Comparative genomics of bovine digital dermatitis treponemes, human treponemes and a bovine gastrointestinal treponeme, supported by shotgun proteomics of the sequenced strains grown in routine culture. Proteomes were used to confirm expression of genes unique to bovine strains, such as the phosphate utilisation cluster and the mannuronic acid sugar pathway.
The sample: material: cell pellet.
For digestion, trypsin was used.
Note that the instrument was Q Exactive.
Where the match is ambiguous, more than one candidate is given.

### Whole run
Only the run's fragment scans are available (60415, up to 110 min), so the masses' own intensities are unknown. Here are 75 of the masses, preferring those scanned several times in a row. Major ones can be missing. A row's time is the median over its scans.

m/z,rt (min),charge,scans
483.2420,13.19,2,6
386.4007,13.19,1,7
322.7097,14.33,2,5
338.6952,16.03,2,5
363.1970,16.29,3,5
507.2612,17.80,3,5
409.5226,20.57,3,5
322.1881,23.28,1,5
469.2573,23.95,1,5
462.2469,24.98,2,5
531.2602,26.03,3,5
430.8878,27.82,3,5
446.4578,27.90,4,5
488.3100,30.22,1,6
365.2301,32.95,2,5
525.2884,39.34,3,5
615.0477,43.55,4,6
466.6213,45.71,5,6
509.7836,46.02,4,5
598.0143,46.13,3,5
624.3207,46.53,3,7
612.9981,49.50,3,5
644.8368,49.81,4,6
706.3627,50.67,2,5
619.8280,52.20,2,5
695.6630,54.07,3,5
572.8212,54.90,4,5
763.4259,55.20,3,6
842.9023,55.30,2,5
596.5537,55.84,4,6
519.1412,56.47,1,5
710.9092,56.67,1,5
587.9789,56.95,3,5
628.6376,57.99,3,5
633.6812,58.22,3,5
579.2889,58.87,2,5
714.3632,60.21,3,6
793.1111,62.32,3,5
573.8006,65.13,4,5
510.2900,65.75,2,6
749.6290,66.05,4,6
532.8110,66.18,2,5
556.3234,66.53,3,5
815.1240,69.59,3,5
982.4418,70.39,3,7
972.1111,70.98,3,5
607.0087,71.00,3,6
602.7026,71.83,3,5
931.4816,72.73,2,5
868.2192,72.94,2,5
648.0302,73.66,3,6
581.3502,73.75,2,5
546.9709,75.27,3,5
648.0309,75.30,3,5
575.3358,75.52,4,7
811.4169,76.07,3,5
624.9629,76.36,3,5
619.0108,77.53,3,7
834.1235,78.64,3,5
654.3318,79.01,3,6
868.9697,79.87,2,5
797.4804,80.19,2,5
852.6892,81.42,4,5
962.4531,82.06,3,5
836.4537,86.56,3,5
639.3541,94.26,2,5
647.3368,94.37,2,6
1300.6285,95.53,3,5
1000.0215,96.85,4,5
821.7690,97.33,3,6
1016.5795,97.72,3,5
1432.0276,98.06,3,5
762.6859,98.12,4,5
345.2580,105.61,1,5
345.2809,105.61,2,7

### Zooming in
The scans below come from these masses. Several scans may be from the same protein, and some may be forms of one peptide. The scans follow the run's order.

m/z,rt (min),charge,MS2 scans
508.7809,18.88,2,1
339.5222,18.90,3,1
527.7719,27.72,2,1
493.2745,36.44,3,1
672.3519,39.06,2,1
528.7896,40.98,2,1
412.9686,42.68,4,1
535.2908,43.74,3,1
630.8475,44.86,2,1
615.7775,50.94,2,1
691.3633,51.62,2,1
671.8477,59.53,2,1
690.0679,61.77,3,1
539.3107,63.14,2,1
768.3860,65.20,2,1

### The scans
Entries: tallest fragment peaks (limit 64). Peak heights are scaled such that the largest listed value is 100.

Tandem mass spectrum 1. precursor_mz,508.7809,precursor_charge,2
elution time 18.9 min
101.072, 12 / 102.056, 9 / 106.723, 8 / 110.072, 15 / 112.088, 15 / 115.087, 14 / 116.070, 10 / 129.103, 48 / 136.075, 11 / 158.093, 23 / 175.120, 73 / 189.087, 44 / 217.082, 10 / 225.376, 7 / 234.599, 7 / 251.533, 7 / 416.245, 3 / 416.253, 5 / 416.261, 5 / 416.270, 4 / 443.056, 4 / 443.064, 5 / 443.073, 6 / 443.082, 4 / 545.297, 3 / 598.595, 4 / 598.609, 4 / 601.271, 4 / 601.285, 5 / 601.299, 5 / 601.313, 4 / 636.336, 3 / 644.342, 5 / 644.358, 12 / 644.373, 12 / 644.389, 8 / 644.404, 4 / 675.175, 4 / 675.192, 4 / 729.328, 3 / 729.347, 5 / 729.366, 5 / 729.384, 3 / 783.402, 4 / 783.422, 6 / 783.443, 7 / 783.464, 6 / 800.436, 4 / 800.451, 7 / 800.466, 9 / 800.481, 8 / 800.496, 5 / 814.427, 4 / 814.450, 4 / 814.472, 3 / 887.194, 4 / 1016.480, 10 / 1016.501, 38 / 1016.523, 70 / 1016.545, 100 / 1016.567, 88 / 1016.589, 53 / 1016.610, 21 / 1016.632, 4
Ions assigned: 1016.545 [precursor], 175.120 [y_1], 189.087 [a_2], 158.093 [y_1-17], 112.088 [immonium R-17], 101.072 [immonium Q], 644.373 [y_5], 217.082 [b_2], 102.056 [immonium E], 800.481 [y_6], 783.443 [y_6-17], 416.261 [y_3], 601.299 [b_5], 729.347 [b_6], 545.297 [y_4]
Call: SERVEQLR - 99%
Source protein: Tetratricopeptide repeat protein (FUT82_08490, A0AAE6ITK8, Treponema phagedenis)

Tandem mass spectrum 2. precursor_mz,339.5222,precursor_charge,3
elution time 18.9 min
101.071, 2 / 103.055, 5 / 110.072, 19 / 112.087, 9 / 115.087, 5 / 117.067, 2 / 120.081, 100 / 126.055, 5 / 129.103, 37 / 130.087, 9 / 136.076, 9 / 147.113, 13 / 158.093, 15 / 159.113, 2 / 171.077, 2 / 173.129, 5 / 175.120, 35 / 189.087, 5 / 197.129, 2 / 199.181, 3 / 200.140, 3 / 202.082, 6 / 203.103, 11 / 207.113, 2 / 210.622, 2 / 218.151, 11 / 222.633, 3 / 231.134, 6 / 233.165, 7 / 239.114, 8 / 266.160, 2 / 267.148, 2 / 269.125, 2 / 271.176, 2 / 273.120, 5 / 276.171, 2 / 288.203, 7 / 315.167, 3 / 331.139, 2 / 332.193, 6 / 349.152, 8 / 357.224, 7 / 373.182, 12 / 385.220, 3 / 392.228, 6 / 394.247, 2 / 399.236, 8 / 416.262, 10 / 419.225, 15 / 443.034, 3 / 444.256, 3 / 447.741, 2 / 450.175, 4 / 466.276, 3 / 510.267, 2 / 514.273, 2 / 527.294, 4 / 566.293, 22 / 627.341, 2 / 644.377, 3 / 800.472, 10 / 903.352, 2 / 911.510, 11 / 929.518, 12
The same neutral mass as scan 1, in a different charge state and at about the same time. Recurring here: that scan's y_1, y_3, y_5 and y_6.
Ions assigned: 175.120 [y_1], 158.093 [y_1-17], 929.518 [y_7], 373.182 [b_3], 911.510 [y_7-18], 416.262 [y_3], 800.472 [y_6], 112.087 [immonium R-17], 399.236 [y_3-17], 288.203 [y_2], 392.228 [y_6-17^2], 189.087 [a_2], 527.294 [y_4-18], 385.220 [int(ERV)], 644.377 [y_5], 101.071 [immonium Q], 271.176 [y_2-17], 627.341 [y_5-17]
Call: SERVEQLR - 99%
Source protein: Tetratricopeptide repeat protein (FUT82_08490, A0AAE6ITK8, Treponema phagedenis)

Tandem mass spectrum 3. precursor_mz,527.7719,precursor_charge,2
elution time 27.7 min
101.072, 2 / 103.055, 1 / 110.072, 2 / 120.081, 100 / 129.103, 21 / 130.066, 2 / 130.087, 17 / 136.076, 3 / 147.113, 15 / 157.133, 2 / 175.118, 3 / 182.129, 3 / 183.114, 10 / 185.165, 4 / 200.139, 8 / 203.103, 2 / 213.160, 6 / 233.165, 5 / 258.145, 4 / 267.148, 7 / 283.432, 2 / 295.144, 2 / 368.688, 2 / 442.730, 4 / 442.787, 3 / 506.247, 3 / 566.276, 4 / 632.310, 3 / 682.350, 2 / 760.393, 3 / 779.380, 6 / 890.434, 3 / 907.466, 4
Ions assigned: 120.081 [immonium F], 129.103 [y_1-18], 130.087 [y_1-17], 147.113 [y_1], 267.148 [a_2], 779.380 [b_6], 258.145 [y_2-18], 907.466 [y_7], 566.276 [b_4], 890.434 [y_7-17], 760.393 [y_6], 295.144 [b_2]
Call: FFDRVNEK - 99%
Source protein: Tetratricopeptide repeat protein (FUT82_08490, A0AAE6ITK8, Treponema phagedenis)

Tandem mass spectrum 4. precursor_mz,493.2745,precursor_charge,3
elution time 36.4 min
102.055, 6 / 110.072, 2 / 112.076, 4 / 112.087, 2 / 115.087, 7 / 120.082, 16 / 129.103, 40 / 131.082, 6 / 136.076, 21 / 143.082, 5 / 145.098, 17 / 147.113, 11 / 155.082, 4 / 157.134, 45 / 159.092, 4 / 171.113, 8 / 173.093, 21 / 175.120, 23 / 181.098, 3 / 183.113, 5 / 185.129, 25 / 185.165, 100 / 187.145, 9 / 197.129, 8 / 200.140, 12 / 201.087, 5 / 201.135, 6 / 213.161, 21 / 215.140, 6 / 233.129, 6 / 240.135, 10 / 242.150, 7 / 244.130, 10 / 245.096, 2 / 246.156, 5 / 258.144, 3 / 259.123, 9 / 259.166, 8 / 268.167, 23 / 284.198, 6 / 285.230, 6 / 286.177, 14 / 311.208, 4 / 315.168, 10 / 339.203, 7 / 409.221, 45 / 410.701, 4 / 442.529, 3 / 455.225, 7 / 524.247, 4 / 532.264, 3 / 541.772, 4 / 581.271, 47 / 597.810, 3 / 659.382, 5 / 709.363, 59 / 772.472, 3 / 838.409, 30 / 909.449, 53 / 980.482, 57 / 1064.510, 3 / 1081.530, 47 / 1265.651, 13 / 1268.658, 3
Ions assigned: 185.165 [a_2], 709.363 [y_6], 980.482 [y_9], 909.449 [y_8], 1081.530 [y_10], 581.271 [y_5], 157.134 [int(AL-28)], 409.221 [y_3], 838.409 [y_7], 185.129 [int(AL)], 268.167 [int(ALT-18)], 175.120 [y_1], 213.161 [b_2], 136.076 [immonium Y], 173.093 [int(TA)], 145.098 [int(TA-28)], 286.177 [int(ALT)], 1265.651 [y_12], 244.130 [int(TAA)], 315.168 [int(EKG)], 240.135 [int(EK-18)], 187.145 [int(LT-28)], 171.113 [int(VA)], 197.129 [int(LT-18)], 455.225 [y_8^2], 115.087 [int(AA-28)], 215.140 [int(LT)], 102.055 [immonium E], 284.198 [b_3], 143.082 [int(AA)], 201.087 [int(AE)], 246.156 [y_2], 155.082 [int(TA-18)], 410.701 [y_7-18^2], 524.247 [y_4], 532.264 [y_10-18^2], 597.810 [y_11^2], 258.144 [int(EK)], 1064.510 [y_10-17], 112.087 [immonium R-17]
Call: LVALTAAEKGDYAR - 99%
Source protein: Tetratricopeptide repeat protein (FUT82_08490, A0AAE6ITK8, Treponema phagedenis)

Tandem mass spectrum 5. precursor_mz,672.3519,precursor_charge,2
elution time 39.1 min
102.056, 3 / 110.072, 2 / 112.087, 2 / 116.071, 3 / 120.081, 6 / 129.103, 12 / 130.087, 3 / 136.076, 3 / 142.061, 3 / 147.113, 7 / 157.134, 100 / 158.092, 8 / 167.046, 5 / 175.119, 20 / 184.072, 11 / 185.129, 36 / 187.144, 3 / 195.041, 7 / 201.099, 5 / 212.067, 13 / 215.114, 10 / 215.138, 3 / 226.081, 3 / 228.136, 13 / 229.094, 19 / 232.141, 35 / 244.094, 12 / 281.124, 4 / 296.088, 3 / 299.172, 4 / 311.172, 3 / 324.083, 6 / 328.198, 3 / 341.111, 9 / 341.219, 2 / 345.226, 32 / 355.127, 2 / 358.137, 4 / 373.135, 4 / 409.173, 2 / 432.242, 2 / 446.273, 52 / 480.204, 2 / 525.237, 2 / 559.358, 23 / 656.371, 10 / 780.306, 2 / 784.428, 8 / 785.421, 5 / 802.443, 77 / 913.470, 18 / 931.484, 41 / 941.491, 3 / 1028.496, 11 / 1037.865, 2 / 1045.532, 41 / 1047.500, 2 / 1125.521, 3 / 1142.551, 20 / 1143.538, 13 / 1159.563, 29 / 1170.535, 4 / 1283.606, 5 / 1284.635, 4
Ions assigned: 157.134 [a_2], 802.443 [y_7], 446.273 [y_4], 1045.532 [y_9], 931.484 [y_8], 185.129 [b_2], 232.141 [y_2], 345.226 [y_3], 1159.563 [y_10], 559.358 [y_5], 1142.551 [y_10-17], 175.119 [y_1], 229.094 [int(NN)], 913.470 [y_8-18], 228.136 [int(LN)], 244.094 [int(NE)], 1028.496 [y_9-17], 656.371 [y_6-17], 215.114 [y_2-17], 784.428 [y_7-18], 158.092 [y_1-17], 201.099 [int(NN-28)], 785.421 [y_7-17], 358.137 [int(NNE)], 373.135 [int(NEE)], 299.172 [b_3], 215.138 [int(LT)], 328.198 [y_3-17], 187.144 [int(LT-28)], 102.056 [immonium E], 226.081 [int(NE-18)], 525.237 [b_5-17], 112.087 [immonium R-17], 355.127 [int(NEE-18)]
Call: ALNNEENLTLGR - 99%
Source protein: Tetratricopeptide repeat protein (FUT82_08490, A0AAE6ITK8, Treponema phagedenis)

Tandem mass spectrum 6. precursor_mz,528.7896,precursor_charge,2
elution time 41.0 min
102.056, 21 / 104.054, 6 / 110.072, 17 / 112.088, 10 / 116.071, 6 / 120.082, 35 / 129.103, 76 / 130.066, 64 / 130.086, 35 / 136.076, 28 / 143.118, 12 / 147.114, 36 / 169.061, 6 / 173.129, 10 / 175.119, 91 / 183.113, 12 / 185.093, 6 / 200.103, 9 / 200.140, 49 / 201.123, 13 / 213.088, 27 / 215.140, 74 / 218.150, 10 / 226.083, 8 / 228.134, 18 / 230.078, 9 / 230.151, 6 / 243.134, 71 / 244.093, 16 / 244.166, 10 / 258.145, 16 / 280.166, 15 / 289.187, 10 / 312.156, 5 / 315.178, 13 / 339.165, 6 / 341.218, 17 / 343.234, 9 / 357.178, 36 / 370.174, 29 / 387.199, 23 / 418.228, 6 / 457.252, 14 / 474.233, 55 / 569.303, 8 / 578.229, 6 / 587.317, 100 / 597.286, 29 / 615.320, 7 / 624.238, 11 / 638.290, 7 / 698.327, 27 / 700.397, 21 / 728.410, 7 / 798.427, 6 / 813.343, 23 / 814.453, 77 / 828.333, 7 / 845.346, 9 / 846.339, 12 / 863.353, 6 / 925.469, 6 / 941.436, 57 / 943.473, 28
Ions assigned: 587.317 [y_5], 175.119 [y_1], 215.140 [a_2], 243.134 [b_2], 474.233 [y_4], 200.140 [int(NI-28)], 357.178 [b_3], 370.174 [y_3-17], 213.088 [int(PD)], 387.199 [y_3], 700.397 [y_6], 102.056 [immonium E], 228.134 [int(NI)], 341.218 [int(NIL)], 244.093 [int(EN)], 201.123 [int(LS)], 183.113 [int(LS-18)], 112.088 [immonium R-17], 173.129 [int(LS-28)], 226.083 [int(EN-18)], 569.303 [y_5-18], 925.469 [y_8-18], 185.093 [int(SP)], 339.165 [b_3-18]
Call: IENILSPDR - 99%
Source protein: Putative PTS system fructose-specific EIIABC component (TPHV1_320017, A0A0B7GUS7, Treponema phagedenis)

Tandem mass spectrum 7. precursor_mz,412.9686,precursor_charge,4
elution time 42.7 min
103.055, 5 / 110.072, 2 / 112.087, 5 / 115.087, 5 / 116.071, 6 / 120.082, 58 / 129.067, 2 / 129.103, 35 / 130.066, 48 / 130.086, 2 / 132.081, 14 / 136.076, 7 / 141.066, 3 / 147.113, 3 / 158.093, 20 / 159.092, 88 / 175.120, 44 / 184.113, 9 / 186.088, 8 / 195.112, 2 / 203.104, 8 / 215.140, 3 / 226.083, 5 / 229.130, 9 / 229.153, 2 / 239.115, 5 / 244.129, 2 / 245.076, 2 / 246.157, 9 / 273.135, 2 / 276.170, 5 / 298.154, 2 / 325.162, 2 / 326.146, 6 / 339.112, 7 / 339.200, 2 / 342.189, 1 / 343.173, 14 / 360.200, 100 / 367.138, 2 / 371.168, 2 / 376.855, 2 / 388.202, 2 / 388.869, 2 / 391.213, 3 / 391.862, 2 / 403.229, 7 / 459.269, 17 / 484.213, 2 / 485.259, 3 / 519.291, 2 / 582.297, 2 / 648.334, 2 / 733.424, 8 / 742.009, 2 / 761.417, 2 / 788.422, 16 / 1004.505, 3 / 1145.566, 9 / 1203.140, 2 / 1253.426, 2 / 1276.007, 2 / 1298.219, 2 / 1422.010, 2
Ions assigned: 360.200 [y_3], 159.092 [immonium W], 120.082 [immonium F], 175.120 [y_1], 158.093 [y_1-17], 459.269 [y_4], 343.173 [y_3-17], 229.130 [y_2-17], 246.157 [y_2], 733.424 [a_6], 186.088 [int(NA)], 276.170 [b_2], 112.087 [immonium R-17], 1004.505 [b_8], 245.076 [int(DE)], 519.291 [b_4], 648.334 [b_5], 761.417 [b_6], 244.129 [int(KD)], 342.189 [y_3-18]
Call: FKKDEIENWVNAR - 98%
Source protein: Putative PTS system fructose-specific EIIABC component (TPHV1_320017, A0A0B7GUS7, Treponema phagedenis)

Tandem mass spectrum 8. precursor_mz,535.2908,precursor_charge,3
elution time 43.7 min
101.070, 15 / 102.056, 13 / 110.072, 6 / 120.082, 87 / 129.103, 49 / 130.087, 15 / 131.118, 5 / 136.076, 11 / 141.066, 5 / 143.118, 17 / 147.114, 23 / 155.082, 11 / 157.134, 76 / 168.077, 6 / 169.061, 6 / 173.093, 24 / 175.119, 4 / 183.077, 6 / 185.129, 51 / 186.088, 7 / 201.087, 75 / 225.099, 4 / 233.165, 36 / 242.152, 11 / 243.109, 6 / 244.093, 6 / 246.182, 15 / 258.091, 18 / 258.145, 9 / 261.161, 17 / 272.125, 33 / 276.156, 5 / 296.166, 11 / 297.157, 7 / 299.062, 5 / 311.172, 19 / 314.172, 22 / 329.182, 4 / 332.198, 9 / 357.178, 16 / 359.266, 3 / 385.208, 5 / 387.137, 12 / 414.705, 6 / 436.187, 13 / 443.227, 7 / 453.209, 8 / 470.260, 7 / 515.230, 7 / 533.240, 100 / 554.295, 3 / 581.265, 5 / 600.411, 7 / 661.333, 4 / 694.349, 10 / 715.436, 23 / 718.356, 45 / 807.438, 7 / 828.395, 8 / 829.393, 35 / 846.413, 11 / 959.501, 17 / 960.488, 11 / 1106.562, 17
Ions assigned: 533.240 [y_4], 120.082 [immonium F], 157.134 [a_2], 201.087 [int(AE)], 185.129 [b_2], 129.103 [y_1-18], 718.356 [y_6], 233.165 [int(LF-28)], 829.393 [y_7-17], 272.125 [int(AEA)], 173.093 [int(AE-28)], 147.114 [y_1], 314.172 [b_3], 258.091 [int(PC[Carbamidomethyl])], 261.161 [int(LF)], 959.501 [y_8], 1106.562 [y_9], 101.070 [immonium Q], 130.087 [y_1-17], 102.056 [immonium E], 436.187 [y_3], 387.137 [int(PC[Carbamidomethyl]E)], 846.413 [y_7], 242.152 [int(LQ)], 296.166 [b_3-18], 332.198 [int(ALF)], 258.145 [y_2-18], 828.395 [y_7-18], 515.230 [y_4-18], 186.088 [int(QG)], 183.077 [int(AE-18)], 414.705 [y_7-18^2], 276.156 [y_2], 385.208 [b_4], 661.333 [y_5]
Call: LAEALFLQGKPC[Carbamidomethyl]EK - 99%
Source protein: Tetratricopeptide repeat protein (FUT82_08490, A0AAE6ITK8, Treponema phagedenis)

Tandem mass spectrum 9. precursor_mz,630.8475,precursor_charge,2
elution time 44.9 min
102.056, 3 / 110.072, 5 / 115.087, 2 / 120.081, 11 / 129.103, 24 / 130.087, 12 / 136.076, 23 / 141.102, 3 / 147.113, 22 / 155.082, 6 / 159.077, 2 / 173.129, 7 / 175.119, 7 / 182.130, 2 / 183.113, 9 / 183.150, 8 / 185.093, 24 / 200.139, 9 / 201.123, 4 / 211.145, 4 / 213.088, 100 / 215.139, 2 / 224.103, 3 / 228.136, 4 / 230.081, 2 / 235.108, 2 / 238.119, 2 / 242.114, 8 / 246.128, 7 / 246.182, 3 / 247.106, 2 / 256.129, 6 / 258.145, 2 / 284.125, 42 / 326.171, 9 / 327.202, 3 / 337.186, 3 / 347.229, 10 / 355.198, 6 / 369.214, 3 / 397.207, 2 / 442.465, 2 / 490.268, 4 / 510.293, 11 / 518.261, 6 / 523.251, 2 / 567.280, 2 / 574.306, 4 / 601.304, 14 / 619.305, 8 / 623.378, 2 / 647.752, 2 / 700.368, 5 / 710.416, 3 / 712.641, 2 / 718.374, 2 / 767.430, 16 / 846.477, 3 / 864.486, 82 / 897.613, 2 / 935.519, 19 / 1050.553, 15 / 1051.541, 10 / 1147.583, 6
Ions assigned: 864.486 [y_8], 284.125 [int(PDA)], 129.103 [y_1-18], 136.076 [immonium Y], 147.113 [y_1], 935.519 [y_9], 767.430 [y_7], 1050.553 [y_10], 130.087 [y_1-17], 510.293 [y_4], 347.229 [y_3], 326.171 [b_3], 242.114 [int(PGS)], 183.150 [a_2], 355.198 [int(PGSL)], 1147.583 [y_11], 518.261 [int(PGSLY)], 574.306 [y_11^2], 211.145 [b_2], 246.182 [y_2], 224.103 [int(PGS-18)], 369.214 [a_4], 710.416 [y_6], 846.477 [y_8-18], 258.145 [int(GSL)], 623.378 [y_5], 397.207 [b_4]
Call: IPDAPGSLYTVK - 99%
Source protein: Tetratricopeptide repeat protein (FUT82_08490, A0AAE6ITK8, Treponema phagedenis)

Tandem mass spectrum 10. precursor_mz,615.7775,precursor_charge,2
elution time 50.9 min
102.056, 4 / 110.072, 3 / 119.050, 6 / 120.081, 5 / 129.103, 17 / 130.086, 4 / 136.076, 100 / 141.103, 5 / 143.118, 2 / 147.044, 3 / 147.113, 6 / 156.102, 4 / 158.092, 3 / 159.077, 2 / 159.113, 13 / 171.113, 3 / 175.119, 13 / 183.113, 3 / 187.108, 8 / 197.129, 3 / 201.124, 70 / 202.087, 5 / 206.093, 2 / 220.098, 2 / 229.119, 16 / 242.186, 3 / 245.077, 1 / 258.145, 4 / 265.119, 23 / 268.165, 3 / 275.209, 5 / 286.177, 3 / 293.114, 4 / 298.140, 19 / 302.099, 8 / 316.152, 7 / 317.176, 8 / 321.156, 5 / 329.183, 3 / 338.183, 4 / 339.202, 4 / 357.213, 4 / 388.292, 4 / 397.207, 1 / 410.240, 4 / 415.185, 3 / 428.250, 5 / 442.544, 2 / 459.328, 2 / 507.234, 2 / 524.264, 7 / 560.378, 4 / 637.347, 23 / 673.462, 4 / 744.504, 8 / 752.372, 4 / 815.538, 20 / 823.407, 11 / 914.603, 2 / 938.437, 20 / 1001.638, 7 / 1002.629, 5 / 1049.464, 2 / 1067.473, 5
Ions assigned: 136.076 [immonium Y], 637.347 [y_4], 265.119 [a_2], 938.437 [y_7], 175.119 [y_1], 823.407 [y_6], 302.099 [int(DAD)], 524.264 [y_3], 1067.473 [y_8], 321.156 [y_2-17], 338.183 [y_2], 102.056 [immonium E], 752.372 [y_5], 293.114 [b_2], 415.185 [int(DADL)], 158.092 [y_1-17], 1049.464 [y_8-18], 507.234 [y_3-17], 245.077 [int(ED)]
Call: YEDADLWYR - 99%
Source protein: Tetratricopeptide repeat protein (FUT82_08490, A0AAE6ITK8, Treponema phagedenis)
Another precursor seems to contribute: DISVAALTALKK (2+, m/z 615.38): 147.113 [y_1], 229.119 [b_2], 275.209 [y_2], 316.152 [b_3], 388.292 [y_3], 459.328 [y_4], 560.378 [y_5], 673.462 [y_6], 744.504 [y_7], 815.538 [y_8], 914.603 [y_9], 1001.638 [y_10]

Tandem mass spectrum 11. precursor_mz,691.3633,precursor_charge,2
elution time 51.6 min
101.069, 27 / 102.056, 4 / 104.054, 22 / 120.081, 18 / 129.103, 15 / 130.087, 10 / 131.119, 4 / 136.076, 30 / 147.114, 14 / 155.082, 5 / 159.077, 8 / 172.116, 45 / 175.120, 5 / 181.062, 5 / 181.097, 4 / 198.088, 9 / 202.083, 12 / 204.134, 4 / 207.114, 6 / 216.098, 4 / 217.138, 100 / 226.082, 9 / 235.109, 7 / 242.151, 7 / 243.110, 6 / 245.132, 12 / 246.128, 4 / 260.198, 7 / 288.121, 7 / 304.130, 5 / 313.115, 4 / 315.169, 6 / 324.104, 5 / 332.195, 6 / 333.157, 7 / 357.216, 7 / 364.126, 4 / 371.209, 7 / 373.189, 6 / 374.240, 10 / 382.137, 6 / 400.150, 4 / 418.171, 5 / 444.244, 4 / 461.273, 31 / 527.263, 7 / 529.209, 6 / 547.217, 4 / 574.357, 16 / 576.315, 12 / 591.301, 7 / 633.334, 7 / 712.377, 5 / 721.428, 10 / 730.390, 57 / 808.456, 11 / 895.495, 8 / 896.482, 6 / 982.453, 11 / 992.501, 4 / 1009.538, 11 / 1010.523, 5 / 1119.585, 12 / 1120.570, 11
Ions assigned: 217.138 [a_2], 461.273 [y_4], 104.054 [immonium M], 120.081 [immonium F], 574.357 [y_5], 129.103 [y_1-18], 147.114 [y_1], 1119.585 [y_10-18], 245.132 [b_2], 202.083 [int(NS)], 1009.538 [y_9], 1120.570 [y_10-17], 808.456 [y_7], 130.087 [y_1-17], 721.428 [y_6], 374.240 [y_3], 895.495 [y_8], 260.198 [y_2], 242.151 [int(IQ)], 357.216 [y_3-17], 235.109 [int(SF)], 315.169 [int(LSN)], 243.110 [int(QN)], 207.114 [int(SF-28)], 373.189 [b_3], 444.244 [y_4-17], 992.501 [y_9-17]
Call: MIQNSSFLSNLK - 99%
Source protein: Tetratricopeptide repeat protein (FUT82_08490, A0AAE6ITK8, Treponema phagedenis)
Another precursor seems to contribute: GGTYC[Carbamidomethyl]IPGPFGAGK (2+, m/z 691.33): 204.134 [y_2], 216.098 [b_3], 332.195 [y_4], 576.315 [y_6], 633.334 [y_7], 730.390 [y_8]

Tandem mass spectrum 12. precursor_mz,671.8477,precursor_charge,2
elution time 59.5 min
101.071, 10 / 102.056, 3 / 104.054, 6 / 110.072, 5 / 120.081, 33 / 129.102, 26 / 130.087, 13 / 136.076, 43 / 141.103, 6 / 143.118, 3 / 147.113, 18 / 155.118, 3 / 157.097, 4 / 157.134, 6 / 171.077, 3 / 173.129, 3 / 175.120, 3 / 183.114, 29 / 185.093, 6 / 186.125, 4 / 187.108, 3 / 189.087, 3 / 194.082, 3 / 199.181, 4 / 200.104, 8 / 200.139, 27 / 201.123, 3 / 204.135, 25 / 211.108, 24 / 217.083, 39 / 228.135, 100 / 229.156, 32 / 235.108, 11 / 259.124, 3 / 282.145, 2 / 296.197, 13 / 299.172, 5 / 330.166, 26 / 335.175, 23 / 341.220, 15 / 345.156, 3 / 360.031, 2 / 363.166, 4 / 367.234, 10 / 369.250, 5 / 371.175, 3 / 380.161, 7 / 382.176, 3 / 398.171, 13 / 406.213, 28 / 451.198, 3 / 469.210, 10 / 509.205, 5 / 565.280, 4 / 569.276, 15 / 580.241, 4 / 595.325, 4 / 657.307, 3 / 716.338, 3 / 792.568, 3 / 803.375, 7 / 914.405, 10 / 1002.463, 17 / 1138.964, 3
Ions assigned: 228.135 [b_2], 136.076 [immonium Y], 120.081 [immonium F], 406.213 [y_4], 200.139 [a_2], 129.102 [y_1-18], 204.135 [y_2], 211.108 [b_2-17], 335.175 [y_3], 147.113 [y_1], 569.276 [y_5], 341.220 [b_3], 398.171 [int(SFY)], 130.087 [y_1-17], 235.108 [int(SF)], 469.210 [int(SFYA)], 914.405 [y_8-17], 101.071 [immonium Q], 200.104 [int(AQ)], 803.375 [y_7], 380.161 [int(SFY-18)], 104.054 [immonium M], 299.172 [int(NLA)], 186.125 [y_2-18], 363.166 [int(QSF)], 345.156 [int(QSF-18)], 382.176 [int(FYA)], 716.338 [y_6], 187.108 [y_2-17]
Call: LNLAQSFYAMGK - 99%
Source protein: Tetratricopeptide repeat protein (FUT82_08490, A0AAE6ITK8, Treponema phagedenis)

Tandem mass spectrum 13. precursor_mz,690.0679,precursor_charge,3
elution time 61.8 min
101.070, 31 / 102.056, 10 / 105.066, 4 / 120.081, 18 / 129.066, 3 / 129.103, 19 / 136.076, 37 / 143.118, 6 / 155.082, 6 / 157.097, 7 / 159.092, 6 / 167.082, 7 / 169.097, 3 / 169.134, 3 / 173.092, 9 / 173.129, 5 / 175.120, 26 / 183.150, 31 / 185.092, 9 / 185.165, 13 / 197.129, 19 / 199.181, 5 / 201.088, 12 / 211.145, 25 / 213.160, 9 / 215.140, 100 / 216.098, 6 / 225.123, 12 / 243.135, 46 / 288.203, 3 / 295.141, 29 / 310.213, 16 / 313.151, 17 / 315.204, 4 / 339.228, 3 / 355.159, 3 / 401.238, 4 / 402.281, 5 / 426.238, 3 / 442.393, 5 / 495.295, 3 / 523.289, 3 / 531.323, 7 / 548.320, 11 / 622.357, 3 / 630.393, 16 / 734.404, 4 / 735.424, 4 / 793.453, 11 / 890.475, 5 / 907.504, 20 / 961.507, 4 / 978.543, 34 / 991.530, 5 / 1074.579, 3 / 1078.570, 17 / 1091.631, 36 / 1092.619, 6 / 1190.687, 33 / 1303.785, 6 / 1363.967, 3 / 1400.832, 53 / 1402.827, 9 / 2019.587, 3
Ions assigned: 215.140 [a_2], 1400.832 [y_12], 243.135 [b_2], 136.076 [immonium Y], 1091.631 [y_9], 978.543 [y_8], 1190.687 [y_10], 101.070 [immonium Q], 183.150 [int(LP-28)], 295.141 [int(PSQ-18)], 175.120 [y_1], 211.145 [int(LP)], 907.504 [y_7], 313.151 [int(PSQ)], 310.213 [int(PIV)], 630.393 [y_5], 185.165 [int(IV-28)], 225.123 [b_2-18], 793.453 [y_6], 102.056 [a_1], 213.160 [int(IV)], 185.092 [int(PS)], 157.097 [int(PS-28)], 531.323 [y_4], 167.082 [int(PS-18)], 1303.785 [y_11], 216.098 [int(SQ)], 890.475 [y_7-17], 402.281 [y_3], 961.507 [y_8-17], 1074.579 [y_9-17], 622.357 [int(PSQPIV)], 426.238 [int(LPSQ)], 523.289 [int(PSQPI)]
Call: ELLPSQPIVLANYVEVKR - 99%
Source protein: Tetratricopeptide repeat protein (FUT82_08490, A0AAE6ITK8, Treponema phagedenis)

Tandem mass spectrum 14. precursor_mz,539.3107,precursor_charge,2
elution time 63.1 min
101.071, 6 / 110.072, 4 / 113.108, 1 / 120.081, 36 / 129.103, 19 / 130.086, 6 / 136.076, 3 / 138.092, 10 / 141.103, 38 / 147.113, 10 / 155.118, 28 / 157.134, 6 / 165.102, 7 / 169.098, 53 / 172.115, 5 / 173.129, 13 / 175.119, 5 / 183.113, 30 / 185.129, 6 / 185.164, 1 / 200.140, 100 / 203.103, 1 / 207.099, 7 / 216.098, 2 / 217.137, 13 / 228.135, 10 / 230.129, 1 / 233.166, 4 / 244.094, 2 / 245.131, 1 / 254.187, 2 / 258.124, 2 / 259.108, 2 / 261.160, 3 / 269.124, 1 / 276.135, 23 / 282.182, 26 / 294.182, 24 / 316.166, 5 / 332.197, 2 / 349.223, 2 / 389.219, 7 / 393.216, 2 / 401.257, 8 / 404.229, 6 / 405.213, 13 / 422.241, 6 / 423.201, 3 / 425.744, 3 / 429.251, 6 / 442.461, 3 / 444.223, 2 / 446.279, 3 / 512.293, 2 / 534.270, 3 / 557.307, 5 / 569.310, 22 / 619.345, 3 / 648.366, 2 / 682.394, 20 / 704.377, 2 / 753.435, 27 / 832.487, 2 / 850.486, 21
Ions assigned: 200.140 [a_2], 169.098 [int(PA)], 141.103 [int(PA-28)], 120.081 [immonium F], 753.435 [y_6], 282.182 [int(LPA)], 294.182 [y_2], 276.135 [int(FQ)], 569.310 [y_4], 850.486 [y_7], 682.394 [y_5], 129.103 [y_1-18], 405.213 [y_3-17], 228.135 [b_2], 147.113 [y_1], 389.219 [int(IFQ)], 429.251 [int(PAIF)], 130.086 [y_1-17], 101.071 [immonium Q], 185.129 [int(AI)], 157.134 [int(AI-28)], 404.229 [y_3-18], 422.241 [y_3], 557.307 [int(PAIFQ)], 233.166 [int(IF-28)], 261.160 [int(IF)], 425.744 [y_7^2], 423.201 [int(FQF)], 332.197 [int(AIF)], 704.377 [int(PAIFQF)]
Call: NLPAIFQFK - 99%
Source protein: Tetratricopeptide repeat protein (FUT82_08490, A0AAE6ITK8, Treponema phagedenis)

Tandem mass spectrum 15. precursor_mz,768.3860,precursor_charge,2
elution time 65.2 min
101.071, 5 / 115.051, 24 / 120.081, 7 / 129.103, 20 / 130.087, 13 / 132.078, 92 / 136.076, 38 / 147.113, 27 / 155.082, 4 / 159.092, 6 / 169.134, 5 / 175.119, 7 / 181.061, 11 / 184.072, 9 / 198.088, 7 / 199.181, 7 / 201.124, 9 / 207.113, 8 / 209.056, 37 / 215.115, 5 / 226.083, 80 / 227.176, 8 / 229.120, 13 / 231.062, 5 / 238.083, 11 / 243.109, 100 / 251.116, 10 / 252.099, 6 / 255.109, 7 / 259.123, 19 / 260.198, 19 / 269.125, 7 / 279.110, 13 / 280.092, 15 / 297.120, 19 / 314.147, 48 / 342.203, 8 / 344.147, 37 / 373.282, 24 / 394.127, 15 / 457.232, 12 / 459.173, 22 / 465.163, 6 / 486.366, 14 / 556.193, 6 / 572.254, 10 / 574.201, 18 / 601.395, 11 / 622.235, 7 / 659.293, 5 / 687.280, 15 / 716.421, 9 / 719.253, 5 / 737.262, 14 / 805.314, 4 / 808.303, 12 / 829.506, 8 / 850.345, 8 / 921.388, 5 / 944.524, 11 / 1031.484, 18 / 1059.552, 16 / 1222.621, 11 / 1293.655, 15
Ions assigned: 243.109 [b_2], 226.083 [b_2-17], 314.147 [b_3], 136.076 [immonium Y], 344.147 [int(DDL)], 147.113 [y_1], 373.282 [y_3], 459.173 [int(DDLD)], 129.103 [y_1-18], 297.120 [b_3-17], 260.198 [y_2], 1059.552 [y_9], 1293.655 [y_11], 394.127 [int(YDD)], 486.366 [y_4], 130.087 [y_1-17], 229.120 [int(DL)], 457.232 [int(LDDI)], 1222.621 [y_10], 944.524 [y_8], 601.395 [y_5], 201.124 [int(DL-28)], 716.421 [y_6], 342.203 [int(DIL)], 829.506 [y_7], 227.176 [int(IL)], 199.181 [int(IL-28)], 465.163 [int(AYDD)], 101.071 [immonium Q], 231.062 [int(DD)], 215.115 [a_2]
Call: NQAYDDLDDILLK - 99%
Source protein: Tetratricopeptide repeat protein (FUT82_08490, A0AAE6ITK8, Treponema phagedenis)

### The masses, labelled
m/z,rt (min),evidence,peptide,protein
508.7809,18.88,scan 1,SERVEQLR,Tetratricopeptide repeat protein (A0AAE6ITK8)
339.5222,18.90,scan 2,SERVEQLR,Tetratricopeptide repeat protein (A0AAE6ITK8)
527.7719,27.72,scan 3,FFDRVNEK,Tetratricopeptide repeat protein (A0AAE6ITK8)
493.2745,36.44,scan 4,LVALTAAEKGDYAR,Tetratricopeptide repeat protein (A0AAE6ITK8)
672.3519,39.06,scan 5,ALNNEENLTLGR,Tetratricopeptide repeat protein (A0AAE6ITK8)
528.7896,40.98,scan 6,IENILSPDR,Putative PTS system fructose-specific EIIABC component (A0A0B7GUS7)
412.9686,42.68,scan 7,FKKDEIENWVNAR,Putative PTS system fructose-specific EIIABC component (A0A0B7GUS7)
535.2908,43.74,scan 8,LAEALFLQGKPC[Carbamidomethyl]EK,Tetratricopeptide repeat protein (A0AAE6ITK8)
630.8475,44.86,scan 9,IPDAPGSLYTVK,Tetratricopeptide repeat protein (A0AAE6ITK8)
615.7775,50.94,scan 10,YEDADLWYR,Tetratricopeptide repeat protein (A0AAE6ITK8)
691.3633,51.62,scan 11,MIQNSSFLSNLK,Tetratricopeptide repeat protein (A0AAE6ITK8)
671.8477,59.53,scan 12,LNLAQSFYAMGK,Tetratricopeptide repeat protein (A0AAE6ITK8)
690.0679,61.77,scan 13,ELLPSQPIVLANYVEVKR,Tetratricopeptide repeat protein (A0AAE6ITK8)
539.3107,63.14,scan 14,NLPAIFQFK,Tetratricopeptide repeat protein (A0AAE6ITK8)
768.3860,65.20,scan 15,NQAYDDLDDILLK,Tetratricopeptide repeat protein (A0AAE6ITK8)

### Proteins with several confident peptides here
- Scans 1, 2, 3, 4, 5, 8, 9, 10, 11, 12, 13, 14 and 15: 12 peptides of Tetratricopeptide repeat protein (FUT82_08490, A0AAE6ITK8, Treponema phagedenis). These scans cover residues 160-171, 250-270, 277-288, 336-355, 416-428, 510-523, 564-581, 625-633, 681-694 and 742-749 of its 761 residues.
- Scans 6 and 7: 2 peptides of Putative PTS system fructose-specific EIIABC component (TPHV1_320017, A0A0B7GUS7, Treponema phagedenis). These scans cover residues 42-54 and 69-77 of its 217 residues.